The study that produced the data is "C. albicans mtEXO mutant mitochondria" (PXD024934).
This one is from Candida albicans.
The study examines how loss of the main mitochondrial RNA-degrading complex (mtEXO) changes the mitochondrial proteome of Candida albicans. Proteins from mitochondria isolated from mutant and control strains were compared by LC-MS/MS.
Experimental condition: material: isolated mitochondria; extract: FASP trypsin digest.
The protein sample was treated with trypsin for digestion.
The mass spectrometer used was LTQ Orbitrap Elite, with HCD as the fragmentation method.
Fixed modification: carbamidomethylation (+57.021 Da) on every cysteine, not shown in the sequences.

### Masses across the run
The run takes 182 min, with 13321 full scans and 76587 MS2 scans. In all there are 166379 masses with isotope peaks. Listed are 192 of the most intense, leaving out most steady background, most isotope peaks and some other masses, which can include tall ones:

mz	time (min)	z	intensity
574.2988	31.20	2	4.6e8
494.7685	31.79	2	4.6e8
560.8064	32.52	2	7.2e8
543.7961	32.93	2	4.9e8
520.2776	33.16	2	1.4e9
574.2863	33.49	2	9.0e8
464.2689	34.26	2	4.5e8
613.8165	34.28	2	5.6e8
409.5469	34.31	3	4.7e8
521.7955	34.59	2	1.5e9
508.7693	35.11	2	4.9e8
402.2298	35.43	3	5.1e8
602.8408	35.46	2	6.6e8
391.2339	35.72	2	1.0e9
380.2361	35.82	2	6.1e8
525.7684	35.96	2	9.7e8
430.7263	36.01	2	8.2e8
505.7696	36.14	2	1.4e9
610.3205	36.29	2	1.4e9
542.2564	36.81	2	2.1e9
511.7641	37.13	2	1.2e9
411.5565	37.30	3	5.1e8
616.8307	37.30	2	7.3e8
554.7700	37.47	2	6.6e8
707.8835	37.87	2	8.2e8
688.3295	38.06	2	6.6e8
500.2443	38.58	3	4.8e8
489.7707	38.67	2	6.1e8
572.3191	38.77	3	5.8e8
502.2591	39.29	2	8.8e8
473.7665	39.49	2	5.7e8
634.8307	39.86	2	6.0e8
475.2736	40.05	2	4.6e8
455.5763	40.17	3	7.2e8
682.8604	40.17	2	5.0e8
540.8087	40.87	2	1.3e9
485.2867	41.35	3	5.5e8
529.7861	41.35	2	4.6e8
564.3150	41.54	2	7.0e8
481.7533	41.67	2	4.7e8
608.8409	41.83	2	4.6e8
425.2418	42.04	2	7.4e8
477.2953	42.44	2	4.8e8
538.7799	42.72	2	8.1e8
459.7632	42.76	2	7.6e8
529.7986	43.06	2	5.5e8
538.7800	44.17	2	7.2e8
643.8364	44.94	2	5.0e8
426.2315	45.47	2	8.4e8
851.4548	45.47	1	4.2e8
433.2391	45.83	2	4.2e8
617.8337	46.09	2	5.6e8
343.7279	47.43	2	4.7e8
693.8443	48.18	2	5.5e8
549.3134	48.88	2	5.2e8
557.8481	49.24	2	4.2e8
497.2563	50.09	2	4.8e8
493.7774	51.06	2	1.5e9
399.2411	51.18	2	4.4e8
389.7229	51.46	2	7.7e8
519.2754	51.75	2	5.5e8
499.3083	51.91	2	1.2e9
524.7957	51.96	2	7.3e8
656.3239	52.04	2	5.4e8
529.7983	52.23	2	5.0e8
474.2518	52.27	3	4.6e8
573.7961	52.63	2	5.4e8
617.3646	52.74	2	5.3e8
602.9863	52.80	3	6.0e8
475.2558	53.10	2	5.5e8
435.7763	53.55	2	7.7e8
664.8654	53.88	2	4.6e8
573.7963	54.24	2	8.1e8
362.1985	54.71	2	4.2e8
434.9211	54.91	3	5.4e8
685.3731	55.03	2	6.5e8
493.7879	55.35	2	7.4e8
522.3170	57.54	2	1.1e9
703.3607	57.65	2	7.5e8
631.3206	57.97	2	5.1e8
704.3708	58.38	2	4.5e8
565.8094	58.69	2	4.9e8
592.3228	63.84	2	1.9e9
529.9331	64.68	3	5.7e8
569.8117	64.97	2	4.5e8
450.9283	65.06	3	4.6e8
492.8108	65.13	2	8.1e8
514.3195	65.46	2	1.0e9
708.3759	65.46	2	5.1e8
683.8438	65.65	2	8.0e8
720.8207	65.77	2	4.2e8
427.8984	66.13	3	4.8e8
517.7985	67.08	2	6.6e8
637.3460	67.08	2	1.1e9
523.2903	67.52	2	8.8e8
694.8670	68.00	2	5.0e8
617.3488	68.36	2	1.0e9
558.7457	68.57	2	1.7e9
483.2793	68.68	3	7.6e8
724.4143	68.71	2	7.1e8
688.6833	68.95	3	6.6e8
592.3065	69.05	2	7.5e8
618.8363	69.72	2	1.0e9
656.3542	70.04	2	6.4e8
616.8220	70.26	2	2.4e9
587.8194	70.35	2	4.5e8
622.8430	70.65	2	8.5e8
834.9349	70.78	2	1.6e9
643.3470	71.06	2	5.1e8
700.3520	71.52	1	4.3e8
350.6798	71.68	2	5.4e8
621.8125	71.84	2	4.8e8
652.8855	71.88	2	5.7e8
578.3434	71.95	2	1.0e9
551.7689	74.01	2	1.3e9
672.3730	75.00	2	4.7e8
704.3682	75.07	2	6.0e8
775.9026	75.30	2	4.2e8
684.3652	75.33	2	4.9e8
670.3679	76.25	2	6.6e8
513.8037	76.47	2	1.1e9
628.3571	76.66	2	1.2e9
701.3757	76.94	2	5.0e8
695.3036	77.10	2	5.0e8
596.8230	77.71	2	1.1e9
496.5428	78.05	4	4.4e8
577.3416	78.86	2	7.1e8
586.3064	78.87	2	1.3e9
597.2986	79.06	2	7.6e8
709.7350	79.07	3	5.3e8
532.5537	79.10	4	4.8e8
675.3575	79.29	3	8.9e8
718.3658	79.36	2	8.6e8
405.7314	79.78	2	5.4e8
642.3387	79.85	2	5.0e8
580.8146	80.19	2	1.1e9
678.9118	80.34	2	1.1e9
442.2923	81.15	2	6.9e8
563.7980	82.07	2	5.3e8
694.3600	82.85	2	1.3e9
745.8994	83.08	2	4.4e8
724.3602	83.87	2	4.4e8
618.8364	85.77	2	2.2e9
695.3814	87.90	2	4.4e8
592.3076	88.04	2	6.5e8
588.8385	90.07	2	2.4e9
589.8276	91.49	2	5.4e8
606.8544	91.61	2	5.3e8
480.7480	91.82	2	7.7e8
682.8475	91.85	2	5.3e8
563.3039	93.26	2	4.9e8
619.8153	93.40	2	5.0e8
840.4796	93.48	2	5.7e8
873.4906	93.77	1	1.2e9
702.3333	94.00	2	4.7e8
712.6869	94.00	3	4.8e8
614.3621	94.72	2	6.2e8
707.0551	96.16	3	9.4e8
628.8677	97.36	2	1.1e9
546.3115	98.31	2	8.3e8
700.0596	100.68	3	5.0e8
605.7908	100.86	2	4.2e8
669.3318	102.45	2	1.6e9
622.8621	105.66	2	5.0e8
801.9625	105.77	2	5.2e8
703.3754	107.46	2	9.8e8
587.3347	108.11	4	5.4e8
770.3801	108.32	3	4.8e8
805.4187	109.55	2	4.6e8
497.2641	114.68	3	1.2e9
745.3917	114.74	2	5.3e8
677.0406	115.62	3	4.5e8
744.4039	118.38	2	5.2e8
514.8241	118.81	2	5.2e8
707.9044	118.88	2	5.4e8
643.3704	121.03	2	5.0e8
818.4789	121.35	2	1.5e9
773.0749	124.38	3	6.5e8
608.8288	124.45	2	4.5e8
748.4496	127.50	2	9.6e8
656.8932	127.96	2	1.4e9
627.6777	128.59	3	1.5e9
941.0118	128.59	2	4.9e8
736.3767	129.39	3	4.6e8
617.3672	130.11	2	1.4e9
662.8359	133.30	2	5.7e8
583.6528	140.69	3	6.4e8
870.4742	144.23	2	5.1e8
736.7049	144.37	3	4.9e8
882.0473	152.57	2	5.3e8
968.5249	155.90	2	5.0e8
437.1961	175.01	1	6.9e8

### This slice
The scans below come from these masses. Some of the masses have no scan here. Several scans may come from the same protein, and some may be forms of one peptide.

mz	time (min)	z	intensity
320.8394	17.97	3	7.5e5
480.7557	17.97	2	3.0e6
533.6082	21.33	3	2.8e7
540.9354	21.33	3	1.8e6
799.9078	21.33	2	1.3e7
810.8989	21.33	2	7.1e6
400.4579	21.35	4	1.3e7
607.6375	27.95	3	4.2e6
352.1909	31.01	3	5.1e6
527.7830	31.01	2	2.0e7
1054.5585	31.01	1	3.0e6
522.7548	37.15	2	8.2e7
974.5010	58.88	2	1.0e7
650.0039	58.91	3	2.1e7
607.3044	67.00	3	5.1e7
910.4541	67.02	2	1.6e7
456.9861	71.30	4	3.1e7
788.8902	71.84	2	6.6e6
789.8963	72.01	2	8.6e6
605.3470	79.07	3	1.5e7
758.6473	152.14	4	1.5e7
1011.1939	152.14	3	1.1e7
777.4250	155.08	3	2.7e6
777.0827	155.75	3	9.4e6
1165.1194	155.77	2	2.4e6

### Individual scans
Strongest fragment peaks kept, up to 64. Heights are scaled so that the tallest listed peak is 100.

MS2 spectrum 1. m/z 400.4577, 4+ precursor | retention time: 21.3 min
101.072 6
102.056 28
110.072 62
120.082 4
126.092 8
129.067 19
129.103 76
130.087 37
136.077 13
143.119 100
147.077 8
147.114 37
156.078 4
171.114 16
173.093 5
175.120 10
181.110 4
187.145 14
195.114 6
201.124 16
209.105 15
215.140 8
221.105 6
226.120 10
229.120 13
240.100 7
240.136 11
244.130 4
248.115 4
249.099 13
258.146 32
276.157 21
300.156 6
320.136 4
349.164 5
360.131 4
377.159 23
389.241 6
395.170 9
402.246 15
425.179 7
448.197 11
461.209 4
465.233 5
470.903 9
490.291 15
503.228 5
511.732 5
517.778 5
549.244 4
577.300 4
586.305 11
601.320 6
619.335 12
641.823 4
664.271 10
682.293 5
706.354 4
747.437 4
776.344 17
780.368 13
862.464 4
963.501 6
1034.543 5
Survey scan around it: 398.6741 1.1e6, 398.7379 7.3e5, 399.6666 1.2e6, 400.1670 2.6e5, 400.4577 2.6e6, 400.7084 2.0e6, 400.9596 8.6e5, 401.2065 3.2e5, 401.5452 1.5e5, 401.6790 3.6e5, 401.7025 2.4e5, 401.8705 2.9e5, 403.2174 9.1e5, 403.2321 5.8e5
Labelled peaks: immonium Q (101.072), immonium E (102.056), immonium H (110.072), y1-H2O (129.103), y1-NH3 (130.087), a2 (143.119), y1 (147.114), b2 (171.114), AT internal (173.093), HA-CO internal (181.110), TI-CO internal (187.145), VE-CO internal (201.124), HA internal (209.105), TI internal (215.140), VE internal (229.120), DK internal (244.130), y2-H2O (258.146), y2 (276.157), b3 (300.156), EQH-H2O internal (377.159), y3 (389.241), EQH internal (395.170), HATD internal (425.179), y4 (490.291), y9++ (517.778), y10-H2O++ (577.300), y10++ (586.305), y5-H2O (601.320), y5 (619.335), y11-NH3++ (641.823), y6 (747.437), y7 (862.464), y8 (963.501), y9 (1034.543)
Peptide: AVEQHATDKETIEK, confident, 99%

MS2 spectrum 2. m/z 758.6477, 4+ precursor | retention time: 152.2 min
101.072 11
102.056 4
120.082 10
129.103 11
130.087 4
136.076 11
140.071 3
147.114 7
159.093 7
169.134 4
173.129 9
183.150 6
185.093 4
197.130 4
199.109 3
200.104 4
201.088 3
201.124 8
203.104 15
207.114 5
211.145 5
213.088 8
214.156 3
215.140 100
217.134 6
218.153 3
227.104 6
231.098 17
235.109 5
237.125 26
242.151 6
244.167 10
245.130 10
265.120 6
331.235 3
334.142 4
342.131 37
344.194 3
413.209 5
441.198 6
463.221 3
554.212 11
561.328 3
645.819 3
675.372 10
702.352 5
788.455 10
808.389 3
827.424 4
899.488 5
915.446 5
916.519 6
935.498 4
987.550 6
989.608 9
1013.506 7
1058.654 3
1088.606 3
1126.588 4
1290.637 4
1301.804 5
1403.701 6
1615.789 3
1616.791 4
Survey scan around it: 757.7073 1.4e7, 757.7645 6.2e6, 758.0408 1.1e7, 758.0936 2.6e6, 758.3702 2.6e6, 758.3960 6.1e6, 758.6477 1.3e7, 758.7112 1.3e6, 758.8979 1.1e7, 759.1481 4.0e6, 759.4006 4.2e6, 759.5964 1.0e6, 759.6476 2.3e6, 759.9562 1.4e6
Labelled peaks: immonium Q (101.072), immonium E (102.056), y1-H2O (129.103), y1-NH3 (130.087), y1 (147.114), y2-NH3 (201.124), a2 (203.104), b2-H2O (213.088), y2 (218.153), b2 (231.098), y3 (331.235), b4-H2O (441.198), y5 (561.328), y6 (675.372), y7 (788.455), y8-NH3 (899.488), b16++ (915.446), y8 (916.519), y9 (987.550), b18-H2O++ (1013.506), y10 (1088.606)
Peptide: TELDDKNSELADKIEQLTAQLNTELAK picked at isotope +1, fairly confident, 90%

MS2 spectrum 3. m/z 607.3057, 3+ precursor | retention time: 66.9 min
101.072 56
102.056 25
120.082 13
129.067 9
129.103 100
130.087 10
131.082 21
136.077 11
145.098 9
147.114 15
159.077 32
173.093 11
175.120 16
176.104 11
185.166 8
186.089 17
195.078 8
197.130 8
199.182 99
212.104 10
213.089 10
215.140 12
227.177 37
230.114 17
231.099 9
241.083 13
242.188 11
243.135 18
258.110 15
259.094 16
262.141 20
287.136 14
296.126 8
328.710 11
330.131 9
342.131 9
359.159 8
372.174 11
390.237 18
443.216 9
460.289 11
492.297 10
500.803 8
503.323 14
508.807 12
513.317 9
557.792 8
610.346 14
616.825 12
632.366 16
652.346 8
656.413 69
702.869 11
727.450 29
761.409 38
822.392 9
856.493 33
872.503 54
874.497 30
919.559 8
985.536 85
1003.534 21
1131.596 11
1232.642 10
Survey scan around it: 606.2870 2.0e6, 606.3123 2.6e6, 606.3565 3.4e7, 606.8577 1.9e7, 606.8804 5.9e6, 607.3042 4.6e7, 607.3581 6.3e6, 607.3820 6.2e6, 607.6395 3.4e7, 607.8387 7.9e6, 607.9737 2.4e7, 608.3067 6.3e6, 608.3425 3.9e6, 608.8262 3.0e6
Labelled peaks: immonium Q (101.072), immonium E (102.056), y1-H2O (129.103), y1-NH3 (130.087), a2 (131.082), y1 (147.114), b2 (159.077), y2 (262.141), b3 (287.136), QET internal (359.159), y3 (390.237), y4 (503.323), y9-NH3++ (557.792), y10++ (616.825), y5 (632.366), y11++ (652.346), y12++ (702.869), y6 (761.409), y7 (874.497), y8 (1003.534), y9 (1131.596), y10 (1232.642)
Peptide: TGQETATQEIEELKDK, confident, 99%
Likely interfering peptide: IIEEAPVTIAR (2+), giving y1 (175.120), b2 (227.177), y4 (460.289), y6 (656.413), y7 (727.450), y8 (856.493), y9 (985.536)

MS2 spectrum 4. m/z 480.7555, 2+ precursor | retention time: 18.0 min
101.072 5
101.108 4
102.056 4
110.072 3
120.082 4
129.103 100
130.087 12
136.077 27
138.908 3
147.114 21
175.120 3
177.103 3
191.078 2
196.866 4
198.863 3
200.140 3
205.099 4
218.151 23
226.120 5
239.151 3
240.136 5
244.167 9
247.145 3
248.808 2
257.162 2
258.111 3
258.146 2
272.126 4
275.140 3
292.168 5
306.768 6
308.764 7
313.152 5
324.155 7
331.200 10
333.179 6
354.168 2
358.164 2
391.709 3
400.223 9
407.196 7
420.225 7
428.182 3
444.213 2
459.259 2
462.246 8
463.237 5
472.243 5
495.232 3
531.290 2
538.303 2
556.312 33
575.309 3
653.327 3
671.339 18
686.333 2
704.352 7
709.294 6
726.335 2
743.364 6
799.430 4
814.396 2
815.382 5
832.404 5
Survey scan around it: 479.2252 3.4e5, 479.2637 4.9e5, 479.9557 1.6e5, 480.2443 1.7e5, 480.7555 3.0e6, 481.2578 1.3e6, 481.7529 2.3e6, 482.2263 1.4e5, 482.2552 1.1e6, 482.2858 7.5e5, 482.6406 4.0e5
Labelled peaks: immonium Q (101.072), a1 (101.108), immonium E (102.056), y1-H2O (129.103), y1-NH3 (130.087), y1 (147.114), y2-H2O (200.140), y2 (218.151), b2-H2O (239.151), b2-NH3 (240.136), b2 (257.162), y3 (333.179), LED internal (358.164), y4-H2O (444.213), prec-NH3++ (472.243), y5 (575.309), y6-H2O (686.333), y6 (704.352), b6-NH3 (726.335), b6 (743.364), b7 (814.396), y7-NH3 (815.382), y7 (832.404)
Peptide: KQELEDAK, confident, 99%

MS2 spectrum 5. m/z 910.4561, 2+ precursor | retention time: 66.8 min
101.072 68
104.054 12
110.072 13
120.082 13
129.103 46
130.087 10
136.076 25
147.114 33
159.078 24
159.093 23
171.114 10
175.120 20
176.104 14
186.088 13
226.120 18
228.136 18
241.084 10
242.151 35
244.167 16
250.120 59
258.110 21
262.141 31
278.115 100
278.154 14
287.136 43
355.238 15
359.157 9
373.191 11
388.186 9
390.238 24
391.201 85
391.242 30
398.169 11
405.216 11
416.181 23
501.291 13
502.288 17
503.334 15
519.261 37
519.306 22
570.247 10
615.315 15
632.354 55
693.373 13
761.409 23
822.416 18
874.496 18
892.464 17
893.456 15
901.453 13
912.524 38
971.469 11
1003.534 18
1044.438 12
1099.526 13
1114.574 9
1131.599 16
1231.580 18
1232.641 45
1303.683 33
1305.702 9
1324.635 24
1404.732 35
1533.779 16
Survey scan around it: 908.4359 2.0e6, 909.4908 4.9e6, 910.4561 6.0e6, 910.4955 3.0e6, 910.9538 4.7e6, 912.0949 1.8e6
Same neutral mass as scan 3, in a different charge state and at about the same time. The peaks in common include that scan's y1, y2, y3, y6, y7, y8, y9 and y10.
Labelled peaks: immonium Q (101.072), y1-H2O (129.103), y1-NH3 (130.087), y1 (147.114), b2 (159.078), y2 (262.141), b3 (287.136), QET internal (359.157), a4 (388.186), y3 (390.238), b4-H2O (398.169), b4 (416.181), y6 (761.409), y14-H2O++ (822.416), y7 (874.496), prec-H2O++ (901.453), y8 (1003.534), y9-NH3 (1114.574), y9 (1131.599), y10 (1232.641), y11 (1303.683), y12 (1404.732), y13 (1533.779)
Peptide: TGQETATQEIEELKDK, confident, 99%

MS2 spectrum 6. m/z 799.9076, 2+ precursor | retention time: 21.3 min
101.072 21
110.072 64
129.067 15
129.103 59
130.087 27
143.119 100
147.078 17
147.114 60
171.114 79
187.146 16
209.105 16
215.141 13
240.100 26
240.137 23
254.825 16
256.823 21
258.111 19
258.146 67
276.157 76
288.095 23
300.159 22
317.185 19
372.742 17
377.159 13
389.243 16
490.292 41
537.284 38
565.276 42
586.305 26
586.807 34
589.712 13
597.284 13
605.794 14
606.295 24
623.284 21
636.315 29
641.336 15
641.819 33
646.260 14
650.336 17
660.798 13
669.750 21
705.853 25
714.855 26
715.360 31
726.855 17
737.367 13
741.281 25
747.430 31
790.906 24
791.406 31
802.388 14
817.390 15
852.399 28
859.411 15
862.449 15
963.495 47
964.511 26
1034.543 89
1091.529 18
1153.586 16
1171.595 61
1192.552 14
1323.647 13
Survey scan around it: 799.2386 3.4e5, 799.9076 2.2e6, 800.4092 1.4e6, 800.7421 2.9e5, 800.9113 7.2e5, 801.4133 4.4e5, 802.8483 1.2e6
Same neutral mass as scan 1, in a different charge state and at about the same time. Recurring here: scan 1's y2, y3, y4, y6, y7, y8, y9 and y10++.
Labelled peaks: immonium Q (101.072), immonium H (110.072), y1-H2O (129.103), y1-NH3 (130.087), a2 (143.119), y1 (147.114), b2 (171.114), TI-CO internal (187.146), HA internal (209.105), TI internal (215.141), EQ-H2O internal (240.100), EQ internal (258.111), y2-H2O (258.146), y2 (276.157), b3 (300.159), y3 (389.243), y4 (490.292), a5 (537.284), b5 (565.276), y10++ (586.305), y10++ isotope (586.807), b11-NH3++ (597.284), b11++ (605.794), b6 (636.315), y11-H2O++ (641.336), y11-NH3++ (641.819), y11++ (650.336), y12-H2O++ (705.853), y12++ (714.855), y12++ isotope (715.360), b13++ (726.855), b7 (737.367), y6 (747.430), prec-H2O++ (790.906), prec-NH3++ (791.406), b8 (852.399), y7 (862.449), y8 (963.495), y9 (1034.543), b10-H2O (1091.529), y10-H2O (1153.586), y10 (1171.595), b11-H2O (1192.552), b12 (1323.647)
Peptide: AVEQHATDKETIEK, confident, 99%

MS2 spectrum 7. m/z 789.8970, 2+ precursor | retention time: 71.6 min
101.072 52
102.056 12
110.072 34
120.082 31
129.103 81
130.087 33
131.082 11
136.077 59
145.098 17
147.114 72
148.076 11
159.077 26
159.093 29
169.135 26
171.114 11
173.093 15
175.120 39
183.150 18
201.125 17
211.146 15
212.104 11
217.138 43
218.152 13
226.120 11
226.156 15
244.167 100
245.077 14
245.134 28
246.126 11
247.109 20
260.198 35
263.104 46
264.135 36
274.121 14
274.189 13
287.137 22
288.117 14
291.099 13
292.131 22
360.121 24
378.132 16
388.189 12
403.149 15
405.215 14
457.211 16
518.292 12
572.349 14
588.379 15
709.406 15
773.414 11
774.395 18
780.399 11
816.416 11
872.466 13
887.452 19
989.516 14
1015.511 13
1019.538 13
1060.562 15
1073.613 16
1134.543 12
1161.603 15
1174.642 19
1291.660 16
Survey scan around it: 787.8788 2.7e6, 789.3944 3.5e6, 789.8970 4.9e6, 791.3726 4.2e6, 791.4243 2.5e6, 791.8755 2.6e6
Labelled peaks: immonium Q (101.072), immonium E (102.056), y1-H2O (129.103), y1-NH3 (130.087), a2 (131.082), y1 (147.114), b2 (159.077), y2 (260.198), b3 (287.137), y4 (518.292), y8 (989.516), y9 (1060.562), y10 (1161.603)
Peptide: TGQETATQEIEELK picked at isotope +2, confident, 99%

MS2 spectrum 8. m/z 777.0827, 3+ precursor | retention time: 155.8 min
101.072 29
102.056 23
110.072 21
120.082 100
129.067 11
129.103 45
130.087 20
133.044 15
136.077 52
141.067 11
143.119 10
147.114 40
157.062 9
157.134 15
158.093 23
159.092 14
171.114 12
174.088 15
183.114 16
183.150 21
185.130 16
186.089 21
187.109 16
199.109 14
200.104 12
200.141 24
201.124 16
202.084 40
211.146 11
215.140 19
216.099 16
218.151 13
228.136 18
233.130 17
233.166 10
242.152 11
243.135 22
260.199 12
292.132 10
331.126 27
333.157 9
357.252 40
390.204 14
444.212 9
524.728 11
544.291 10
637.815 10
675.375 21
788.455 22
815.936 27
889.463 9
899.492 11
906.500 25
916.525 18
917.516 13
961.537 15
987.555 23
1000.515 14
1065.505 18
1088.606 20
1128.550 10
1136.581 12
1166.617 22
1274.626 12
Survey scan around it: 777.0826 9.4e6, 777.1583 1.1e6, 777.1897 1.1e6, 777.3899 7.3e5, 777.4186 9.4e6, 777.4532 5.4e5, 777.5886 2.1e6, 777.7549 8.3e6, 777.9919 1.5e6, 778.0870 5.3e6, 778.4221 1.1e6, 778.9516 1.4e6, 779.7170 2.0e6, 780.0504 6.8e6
Labelled peaks: immonium Q (101.072), immonium E (102.056), y1-H2O (129.103), y1-NH3 (130.087), y1 (147.114), a2 (174.088), y2-H2O (200.141), y2-NH3 (201.124), b2 (202.084), y2 (218.151), b3 (331.126), b4 (444.212), y6 (675.375), y7 (788.455), y8-NH3 (899.492), y8 (916.525), y9 (987.555), b9 (1000.515), y10 (1088.606), b10 (1128.550)
Peptide: NSELADKIEQLTAQLNTELAK, confident, 99%

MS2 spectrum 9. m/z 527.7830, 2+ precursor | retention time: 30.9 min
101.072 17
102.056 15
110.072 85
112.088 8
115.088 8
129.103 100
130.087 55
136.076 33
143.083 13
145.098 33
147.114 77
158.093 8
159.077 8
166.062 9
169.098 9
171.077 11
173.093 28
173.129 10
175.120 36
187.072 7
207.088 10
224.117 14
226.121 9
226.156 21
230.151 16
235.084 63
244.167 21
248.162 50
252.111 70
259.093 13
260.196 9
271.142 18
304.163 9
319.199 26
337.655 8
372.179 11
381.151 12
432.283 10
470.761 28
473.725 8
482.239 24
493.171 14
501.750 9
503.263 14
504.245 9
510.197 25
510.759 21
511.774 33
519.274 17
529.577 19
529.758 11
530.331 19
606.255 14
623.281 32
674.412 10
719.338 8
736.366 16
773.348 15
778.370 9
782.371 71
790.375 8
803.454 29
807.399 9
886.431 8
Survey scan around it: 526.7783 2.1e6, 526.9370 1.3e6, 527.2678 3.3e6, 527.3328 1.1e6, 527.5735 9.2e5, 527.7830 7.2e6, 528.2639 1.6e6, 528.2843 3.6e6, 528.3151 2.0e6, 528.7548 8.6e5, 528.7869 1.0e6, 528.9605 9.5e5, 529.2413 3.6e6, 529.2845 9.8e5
Labelled peaks: immonium E (102.056), immonium H (110.072), y1-H2O (129.103), y1-NH3 (130.087), AT-CO internal (145.098), y1 (147.114), AT internal (173.093), a2 (224.117), y2-H2O (230.151), b2-NH3 (235.084), y2 (248.162), b2 (252.111), EE internal (259.093), y3 (319.199), EEL internal (372.179), b3 (381.151), y4 (432.283), y8++ (470.761), b4-NH3 (493.171), b4 (510.197), prec-NH3++ (519.274), b5-NH3 (606.255), b5 (623.281), y6 (674.412), b6-NH3 (719.338), b6 (736.366), b7-NH3 (790.375), y7 (803.454), b7 (807.399)
Peptide: NHEELLATK, confident, 99%

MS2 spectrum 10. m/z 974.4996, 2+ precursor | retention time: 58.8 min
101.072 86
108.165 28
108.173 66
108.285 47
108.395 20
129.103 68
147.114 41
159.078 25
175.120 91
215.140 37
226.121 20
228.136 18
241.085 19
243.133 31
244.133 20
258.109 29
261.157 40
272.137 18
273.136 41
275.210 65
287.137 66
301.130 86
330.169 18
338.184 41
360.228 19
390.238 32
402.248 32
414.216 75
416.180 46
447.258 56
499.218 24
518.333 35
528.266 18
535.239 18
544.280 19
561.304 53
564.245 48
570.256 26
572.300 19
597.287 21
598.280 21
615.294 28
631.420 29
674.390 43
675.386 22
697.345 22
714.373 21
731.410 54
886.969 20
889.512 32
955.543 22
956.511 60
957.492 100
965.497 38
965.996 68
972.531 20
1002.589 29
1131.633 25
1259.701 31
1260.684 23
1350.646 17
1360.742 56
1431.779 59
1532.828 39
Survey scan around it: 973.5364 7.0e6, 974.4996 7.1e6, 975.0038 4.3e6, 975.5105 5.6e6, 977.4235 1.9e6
Against scan 5, the neutral mass is about 128.09 Da heavier. The peaks in common include scan 5's b2, b3, b4 and y1. Moved by the same mass: scan 5's y2 to 390.238 (y3 here), y3 to 518.333 (y4 here), y6 to 889.512 (y7 here), y7 to 1002.589 (y8 here), y8 to 1131.633 (y9 here).
Labelled peaks: immonium Q (101.072), y1-H2O (129.103), y1 (147.114), b2 (159.078), y2 (275.210), b3 (287.137), y3 (390.238), b4 (416.180), b5-H2O (499.218), y4 (518.333), b6-H2O (570.256), y5 (631.420), y7 (889.512), prec-H2O++ (965.497), prec-NH3++ (965.996), y8 (1002.589), y9 (1131.633), y10 (1259.701), y11 (1360.742), y12 (1431.779), y13 (1532.828)
Peptide: TGQETATQEIEELKDKK, confident, 99%

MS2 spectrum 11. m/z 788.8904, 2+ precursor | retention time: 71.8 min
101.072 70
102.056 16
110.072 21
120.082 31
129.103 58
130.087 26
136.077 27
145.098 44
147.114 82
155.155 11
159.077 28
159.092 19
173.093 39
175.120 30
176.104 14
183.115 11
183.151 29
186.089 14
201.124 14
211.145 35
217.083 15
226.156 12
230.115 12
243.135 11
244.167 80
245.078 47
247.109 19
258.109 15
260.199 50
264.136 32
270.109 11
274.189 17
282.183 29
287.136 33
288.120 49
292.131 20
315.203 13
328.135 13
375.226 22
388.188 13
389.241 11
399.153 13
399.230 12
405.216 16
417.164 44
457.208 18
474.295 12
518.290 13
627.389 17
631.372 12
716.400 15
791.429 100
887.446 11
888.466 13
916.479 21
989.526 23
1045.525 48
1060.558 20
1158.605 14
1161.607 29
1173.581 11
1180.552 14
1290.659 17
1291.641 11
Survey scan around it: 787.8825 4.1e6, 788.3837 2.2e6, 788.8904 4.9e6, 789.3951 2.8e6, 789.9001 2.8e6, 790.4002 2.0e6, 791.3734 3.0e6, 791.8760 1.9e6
Against scan 3, this peptide measures about 243.13 Da lighter. Recurring here: scan 3's b2, b3 and y1. Moved by the same mass: scan 3's y4 to 260.199 (y2 here), y5 to 389.241 (y3 here), y6 to 518.290 (y4 here), y7 to 631.372 (y5 here), y9 to 888.466 (y7 here).
Labelled peaks: immonium Q (101.072), immonium E (102.056), y1-H2O (129.103), y1-NH3 (130.087), y1 (147.114), b2 (159.077), y2 (260.199), b3-NH3 (270.109), b3 (287.136), y3 (389.241), b4-NH3 (399.153), y4 (518.290), y5 (631.372), y7 (888.466), y8 (989.526), y9 (1060.558), y10 (1161.607), y11 (1290.659)
Peptide: TGQETATQEIEELK, confident, 99%

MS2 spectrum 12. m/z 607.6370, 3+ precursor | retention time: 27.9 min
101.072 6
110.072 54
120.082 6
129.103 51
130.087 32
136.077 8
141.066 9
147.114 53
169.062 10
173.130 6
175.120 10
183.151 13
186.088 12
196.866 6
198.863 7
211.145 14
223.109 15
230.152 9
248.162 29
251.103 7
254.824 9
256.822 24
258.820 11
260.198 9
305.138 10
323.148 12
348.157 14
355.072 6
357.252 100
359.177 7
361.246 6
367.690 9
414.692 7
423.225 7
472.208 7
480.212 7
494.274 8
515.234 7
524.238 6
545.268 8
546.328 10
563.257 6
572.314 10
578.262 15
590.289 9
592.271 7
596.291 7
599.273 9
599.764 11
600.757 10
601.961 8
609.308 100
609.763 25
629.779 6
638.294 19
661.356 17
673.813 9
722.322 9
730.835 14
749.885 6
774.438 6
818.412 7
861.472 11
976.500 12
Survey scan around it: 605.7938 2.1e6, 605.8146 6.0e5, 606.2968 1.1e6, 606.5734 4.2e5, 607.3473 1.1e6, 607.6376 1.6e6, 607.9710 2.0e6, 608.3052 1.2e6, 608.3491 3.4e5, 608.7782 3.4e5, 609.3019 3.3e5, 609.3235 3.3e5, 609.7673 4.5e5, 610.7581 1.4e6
Labelled peaks: immonium Q (101.072), immonium H (110.072), y1-H2O (129.103), y1-NH3 (130.087), y1 (147.114), b2-NH3 (169.062), b2 (186.088), y2-H2O (230.152), y2 (248.162), b3-H2O (305.138), b3 (323.148), b6++ (359.177), y3 (361.246), b7-NH3++ (414.692), b8-NH3++ (472.208), b9-H2O++ (515.234), b9++ (524.238), y5 (546.328), b5-NH3 (563.257), prec-NH3+++ (601.961), b11-NH3++ (629.779), b11++ (638.294), y6 (661.356), b12++ (673.813), b13-NH3++ (722.322), b13++ (730.835), y13++ (749.885), y7 (774.438), y14++ (818.412), y8 (861.472), y9 (976.500)
Peptide: ANHKEHQDSIDANLTK, confident, 99%

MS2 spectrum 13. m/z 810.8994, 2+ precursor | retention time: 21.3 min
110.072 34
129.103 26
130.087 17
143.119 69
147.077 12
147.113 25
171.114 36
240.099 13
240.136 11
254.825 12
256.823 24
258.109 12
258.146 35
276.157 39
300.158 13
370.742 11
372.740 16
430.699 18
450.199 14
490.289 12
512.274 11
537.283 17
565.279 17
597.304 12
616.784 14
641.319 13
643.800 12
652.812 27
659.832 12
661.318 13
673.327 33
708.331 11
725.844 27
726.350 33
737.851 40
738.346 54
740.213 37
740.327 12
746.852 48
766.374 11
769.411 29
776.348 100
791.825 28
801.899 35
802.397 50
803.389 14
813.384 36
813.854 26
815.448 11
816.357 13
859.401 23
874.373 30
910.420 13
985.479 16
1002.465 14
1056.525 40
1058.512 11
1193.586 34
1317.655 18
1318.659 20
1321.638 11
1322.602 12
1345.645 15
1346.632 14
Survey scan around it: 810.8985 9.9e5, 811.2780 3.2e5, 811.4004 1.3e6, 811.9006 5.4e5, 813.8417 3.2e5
Compared with scan 1, the neutral mass is about 21.98 Da heavier. The peaks in common include that scan's b2, b3, y1, y2 and y4. Shifted by that mass, divided by the ion's charge: that scan's y8 to 985.479, y9 to 1056.525, y10++ to 597.304.
Labelled peaks: immonium H (110.072), y1-H2O (129.103), y1-NH3 (130.087), a2 (143.119), y1 (147.113), b2 (171.114), EQ-H2O internal (240.099), EQ internal (258.109), y2-H2O (258.146), y2 (276.157), b3 (300.158), y4 (490.289), a5 (537.283), b5 (565.279), y10++ (597.304), b11++ (616.784), y11-NH3++ (652.812), y11++ (661.318), b12++ (673.327), y12++ (725.844), y12++ isotope (726.350), b13++ (737.851), b13++ isotope (738.346), y13-H2O++ (766.374), prec-H2O++ (801.899), prec-NH3++ (802.397), b8 (874.373), y8 (985.479), b9 (1002.465), y9 (1056.525), y10 (1193.586), a12 (1317.655), a12 isotope (1318.659), y11 (1321.638), b12 (1345.645)
Peptide: AVEQHATDKETIEK and a sodium ion in place of a proton (+21.982 Da), position not fixed by the fragments, fairly confident, 90%

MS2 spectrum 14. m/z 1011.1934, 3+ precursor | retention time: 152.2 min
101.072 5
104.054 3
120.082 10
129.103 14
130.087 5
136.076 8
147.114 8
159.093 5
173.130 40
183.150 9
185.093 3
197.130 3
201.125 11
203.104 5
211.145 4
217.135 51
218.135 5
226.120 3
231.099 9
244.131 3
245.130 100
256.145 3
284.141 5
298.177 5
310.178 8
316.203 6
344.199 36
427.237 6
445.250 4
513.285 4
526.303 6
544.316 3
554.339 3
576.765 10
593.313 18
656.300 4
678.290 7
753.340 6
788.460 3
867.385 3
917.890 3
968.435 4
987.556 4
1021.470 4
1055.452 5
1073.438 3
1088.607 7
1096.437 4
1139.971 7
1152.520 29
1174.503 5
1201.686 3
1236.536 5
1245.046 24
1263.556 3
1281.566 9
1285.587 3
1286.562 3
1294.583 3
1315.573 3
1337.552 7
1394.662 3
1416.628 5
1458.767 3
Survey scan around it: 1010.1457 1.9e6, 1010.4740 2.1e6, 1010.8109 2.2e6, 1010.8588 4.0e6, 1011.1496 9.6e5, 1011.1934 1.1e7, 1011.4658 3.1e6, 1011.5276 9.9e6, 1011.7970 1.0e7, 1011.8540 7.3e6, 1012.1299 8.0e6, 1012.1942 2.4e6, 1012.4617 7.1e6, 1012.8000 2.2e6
Labelled peaks: immonium Q (101.072), y1-H2O (129.103), y1-NH3 (130.087), y1 (147.114), y2-NH3 (201.125), a2 (203.104), b2 (231.099), y7 (788.460), y9 (987.556), y10 (1088.607), y11 (1201.686), y13 (1458.767)
Peptide: TELDDKNSELADKIEQLTAQLNTELAK picked at isotope +1, fairly confident, 85%

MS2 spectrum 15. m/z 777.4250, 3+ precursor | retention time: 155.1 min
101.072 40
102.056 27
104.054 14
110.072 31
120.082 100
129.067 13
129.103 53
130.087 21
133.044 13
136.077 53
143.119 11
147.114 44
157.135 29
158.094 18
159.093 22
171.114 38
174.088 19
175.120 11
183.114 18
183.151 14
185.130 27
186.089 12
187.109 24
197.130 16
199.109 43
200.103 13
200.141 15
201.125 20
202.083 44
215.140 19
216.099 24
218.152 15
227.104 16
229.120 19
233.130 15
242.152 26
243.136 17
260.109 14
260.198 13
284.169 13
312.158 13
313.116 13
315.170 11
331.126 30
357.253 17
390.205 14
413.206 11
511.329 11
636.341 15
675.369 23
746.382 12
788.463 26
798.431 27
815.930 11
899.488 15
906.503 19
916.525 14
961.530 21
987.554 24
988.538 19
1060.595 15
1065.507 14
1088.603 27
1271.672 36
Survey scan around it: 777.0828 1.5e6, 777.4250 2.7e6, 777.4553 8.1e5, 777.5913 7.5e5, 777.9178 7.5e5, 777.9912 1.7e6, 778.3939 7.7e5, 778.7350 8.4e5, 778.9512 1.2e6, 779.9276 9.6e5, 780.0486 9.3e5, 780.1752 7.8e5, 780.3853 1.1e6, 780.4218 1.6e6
Labelled peaks: immonium Q (101.072), immonium E (102.056), y1-H2O (129.103), y1-NH3 (130.087), y1 (147.114), a2 (174.088), y2-H2O (200.141), y2-NH3 (201.125), b2 (202.083), y2 (218.152), b3-H2O (313.116), ADK internal (315.170), b3 (331.126), y6 (675.369), y7 (788.463), y8-NH3 (899.488), y8 (916.525), y9 (987.554), y10 (1088.603)
Peptide: NSELADKIEQLTAQLNTELAK picked at isotope +1, fairly confident, 90%

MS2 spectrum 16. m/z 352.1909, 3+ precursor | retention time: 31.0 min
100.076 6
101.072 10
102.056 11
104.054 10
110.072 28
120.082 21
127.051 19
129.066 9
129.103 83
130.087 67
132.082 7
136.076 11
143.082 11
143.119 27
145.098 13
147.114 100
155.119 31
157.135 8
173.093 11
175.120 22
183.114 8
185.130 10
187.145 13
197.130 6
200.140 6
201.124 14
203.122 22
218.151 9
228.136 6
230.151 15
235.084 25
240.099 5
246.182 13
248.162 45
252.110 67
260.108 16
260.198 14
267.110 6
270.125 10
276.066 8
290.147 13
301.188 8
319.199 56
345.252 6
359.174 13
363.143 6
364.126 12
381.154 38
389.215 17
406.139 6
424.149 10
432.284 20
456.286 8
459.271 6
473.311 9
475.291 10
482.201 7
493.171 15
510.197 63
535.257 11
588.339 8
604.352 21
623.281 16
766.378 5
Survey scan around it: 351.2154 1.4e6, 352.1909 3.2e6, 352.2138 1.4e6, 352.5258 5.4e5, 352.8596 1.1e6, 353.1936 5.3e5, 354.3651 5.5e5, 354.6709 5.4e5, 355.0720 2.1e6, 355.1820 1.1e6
Same neutral mass as scan 9, at another charge and at about the same time. Shared peaks include scan 9's b2, b3, b4, b5, y1, y2, y3 and y4.
Labelled peaks: immonium E (102.056), immonium H (110.072), y1-H2O (129.103), y1-NH3 (130.087), AT-CO internal (145.098), y1 (147.114), LA-CO internal (157.135), AT internal (173.093), LA internal (185.130), y2-H2O (230.151), b2-NH3 (235.084), y2 (248.162), b2 (252.110), HE internal (267.110), y3-H2O (301.188), y3 (319.199), b3-H2O (363.143), b3-NH3 (364.126), b3 (381.154), y4 (432.284), a4 (482.201), b4-NH3 (493.171), b4 (510.197), b5 (623.281)
Peptide: NHEELLATK, confident, 99%

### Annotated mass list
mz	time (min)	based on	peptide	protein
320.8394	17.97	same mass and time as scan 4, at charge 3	KQELEDAK	KER1
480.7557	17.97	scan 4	KQELEDAK	KER1
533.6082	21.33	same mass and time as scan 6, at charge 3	AVEQHATDKETIEK	KER1
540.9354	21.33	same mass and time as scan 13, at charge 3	AVEQHATDKETIEK, carrying a sodium ion in place of a proton (+21.982 Da) at an undetermined site	KER1
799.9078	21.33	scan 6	AVEQHATDKETIEK	KER1
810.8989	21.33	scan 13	AVEQHATDKETIEK, carrying a sodium ion in place of a proton (+21.982 Da) at an undetermined site	KER1
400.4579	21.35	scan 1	AVEQHATDKETIEK	KER1
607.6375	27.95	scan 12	ANHKEHQDSIDANLTK	KER1
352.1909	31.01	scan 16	NHEELLATK	KER1
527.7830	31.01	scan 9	NHEELLATK	KER1
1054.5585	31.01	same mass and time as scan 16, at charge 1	NHEELLATK	KER1
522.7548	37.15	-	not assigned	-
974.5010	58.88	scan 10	TGQETATQEIEELKDKK	KER1
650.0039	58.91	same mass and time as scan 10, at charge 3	TGQETATQEIEELKDKK	KER1
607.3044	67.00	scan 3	TGQETATQEIEELKDK	KER1
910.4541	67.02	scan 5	TGQETATQEIEELKDK	KER1
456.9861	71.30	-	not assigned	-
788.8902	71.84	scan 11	TGQETATQEIEELK	KER1
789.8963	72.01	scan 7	TGQETATQEIEELK picked at isotope +2	KER1
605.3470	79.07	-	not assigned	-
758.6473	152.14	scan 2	TELDDKNSELADKIEQLTAQLNTELAK picked at isotope +1	KER1
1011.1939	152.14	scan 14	TELDDKNSELADKIEQLTAQLNTELAK picked at isotope +1	KER1
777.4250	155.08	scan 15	NSELADKIEQLTAQLNTELAK picked at isotope +1	KER1
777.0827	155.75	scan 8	NSELADKIEQLTAQLNTELAK	KER1
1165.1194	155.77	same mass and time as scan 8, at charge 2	NSELADKIEQLTAQLNTELAK	KER1

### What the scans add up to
- Scans 1, 2, 3, 4, 5, 6, 7, 8, 9, 10, 11, 12, 13, 14, 15 and 16: 9 peptides of Slk19p (KER1, Q5ADT0). These scans cover residues 413-487 and 493-508 of its 1197 residues.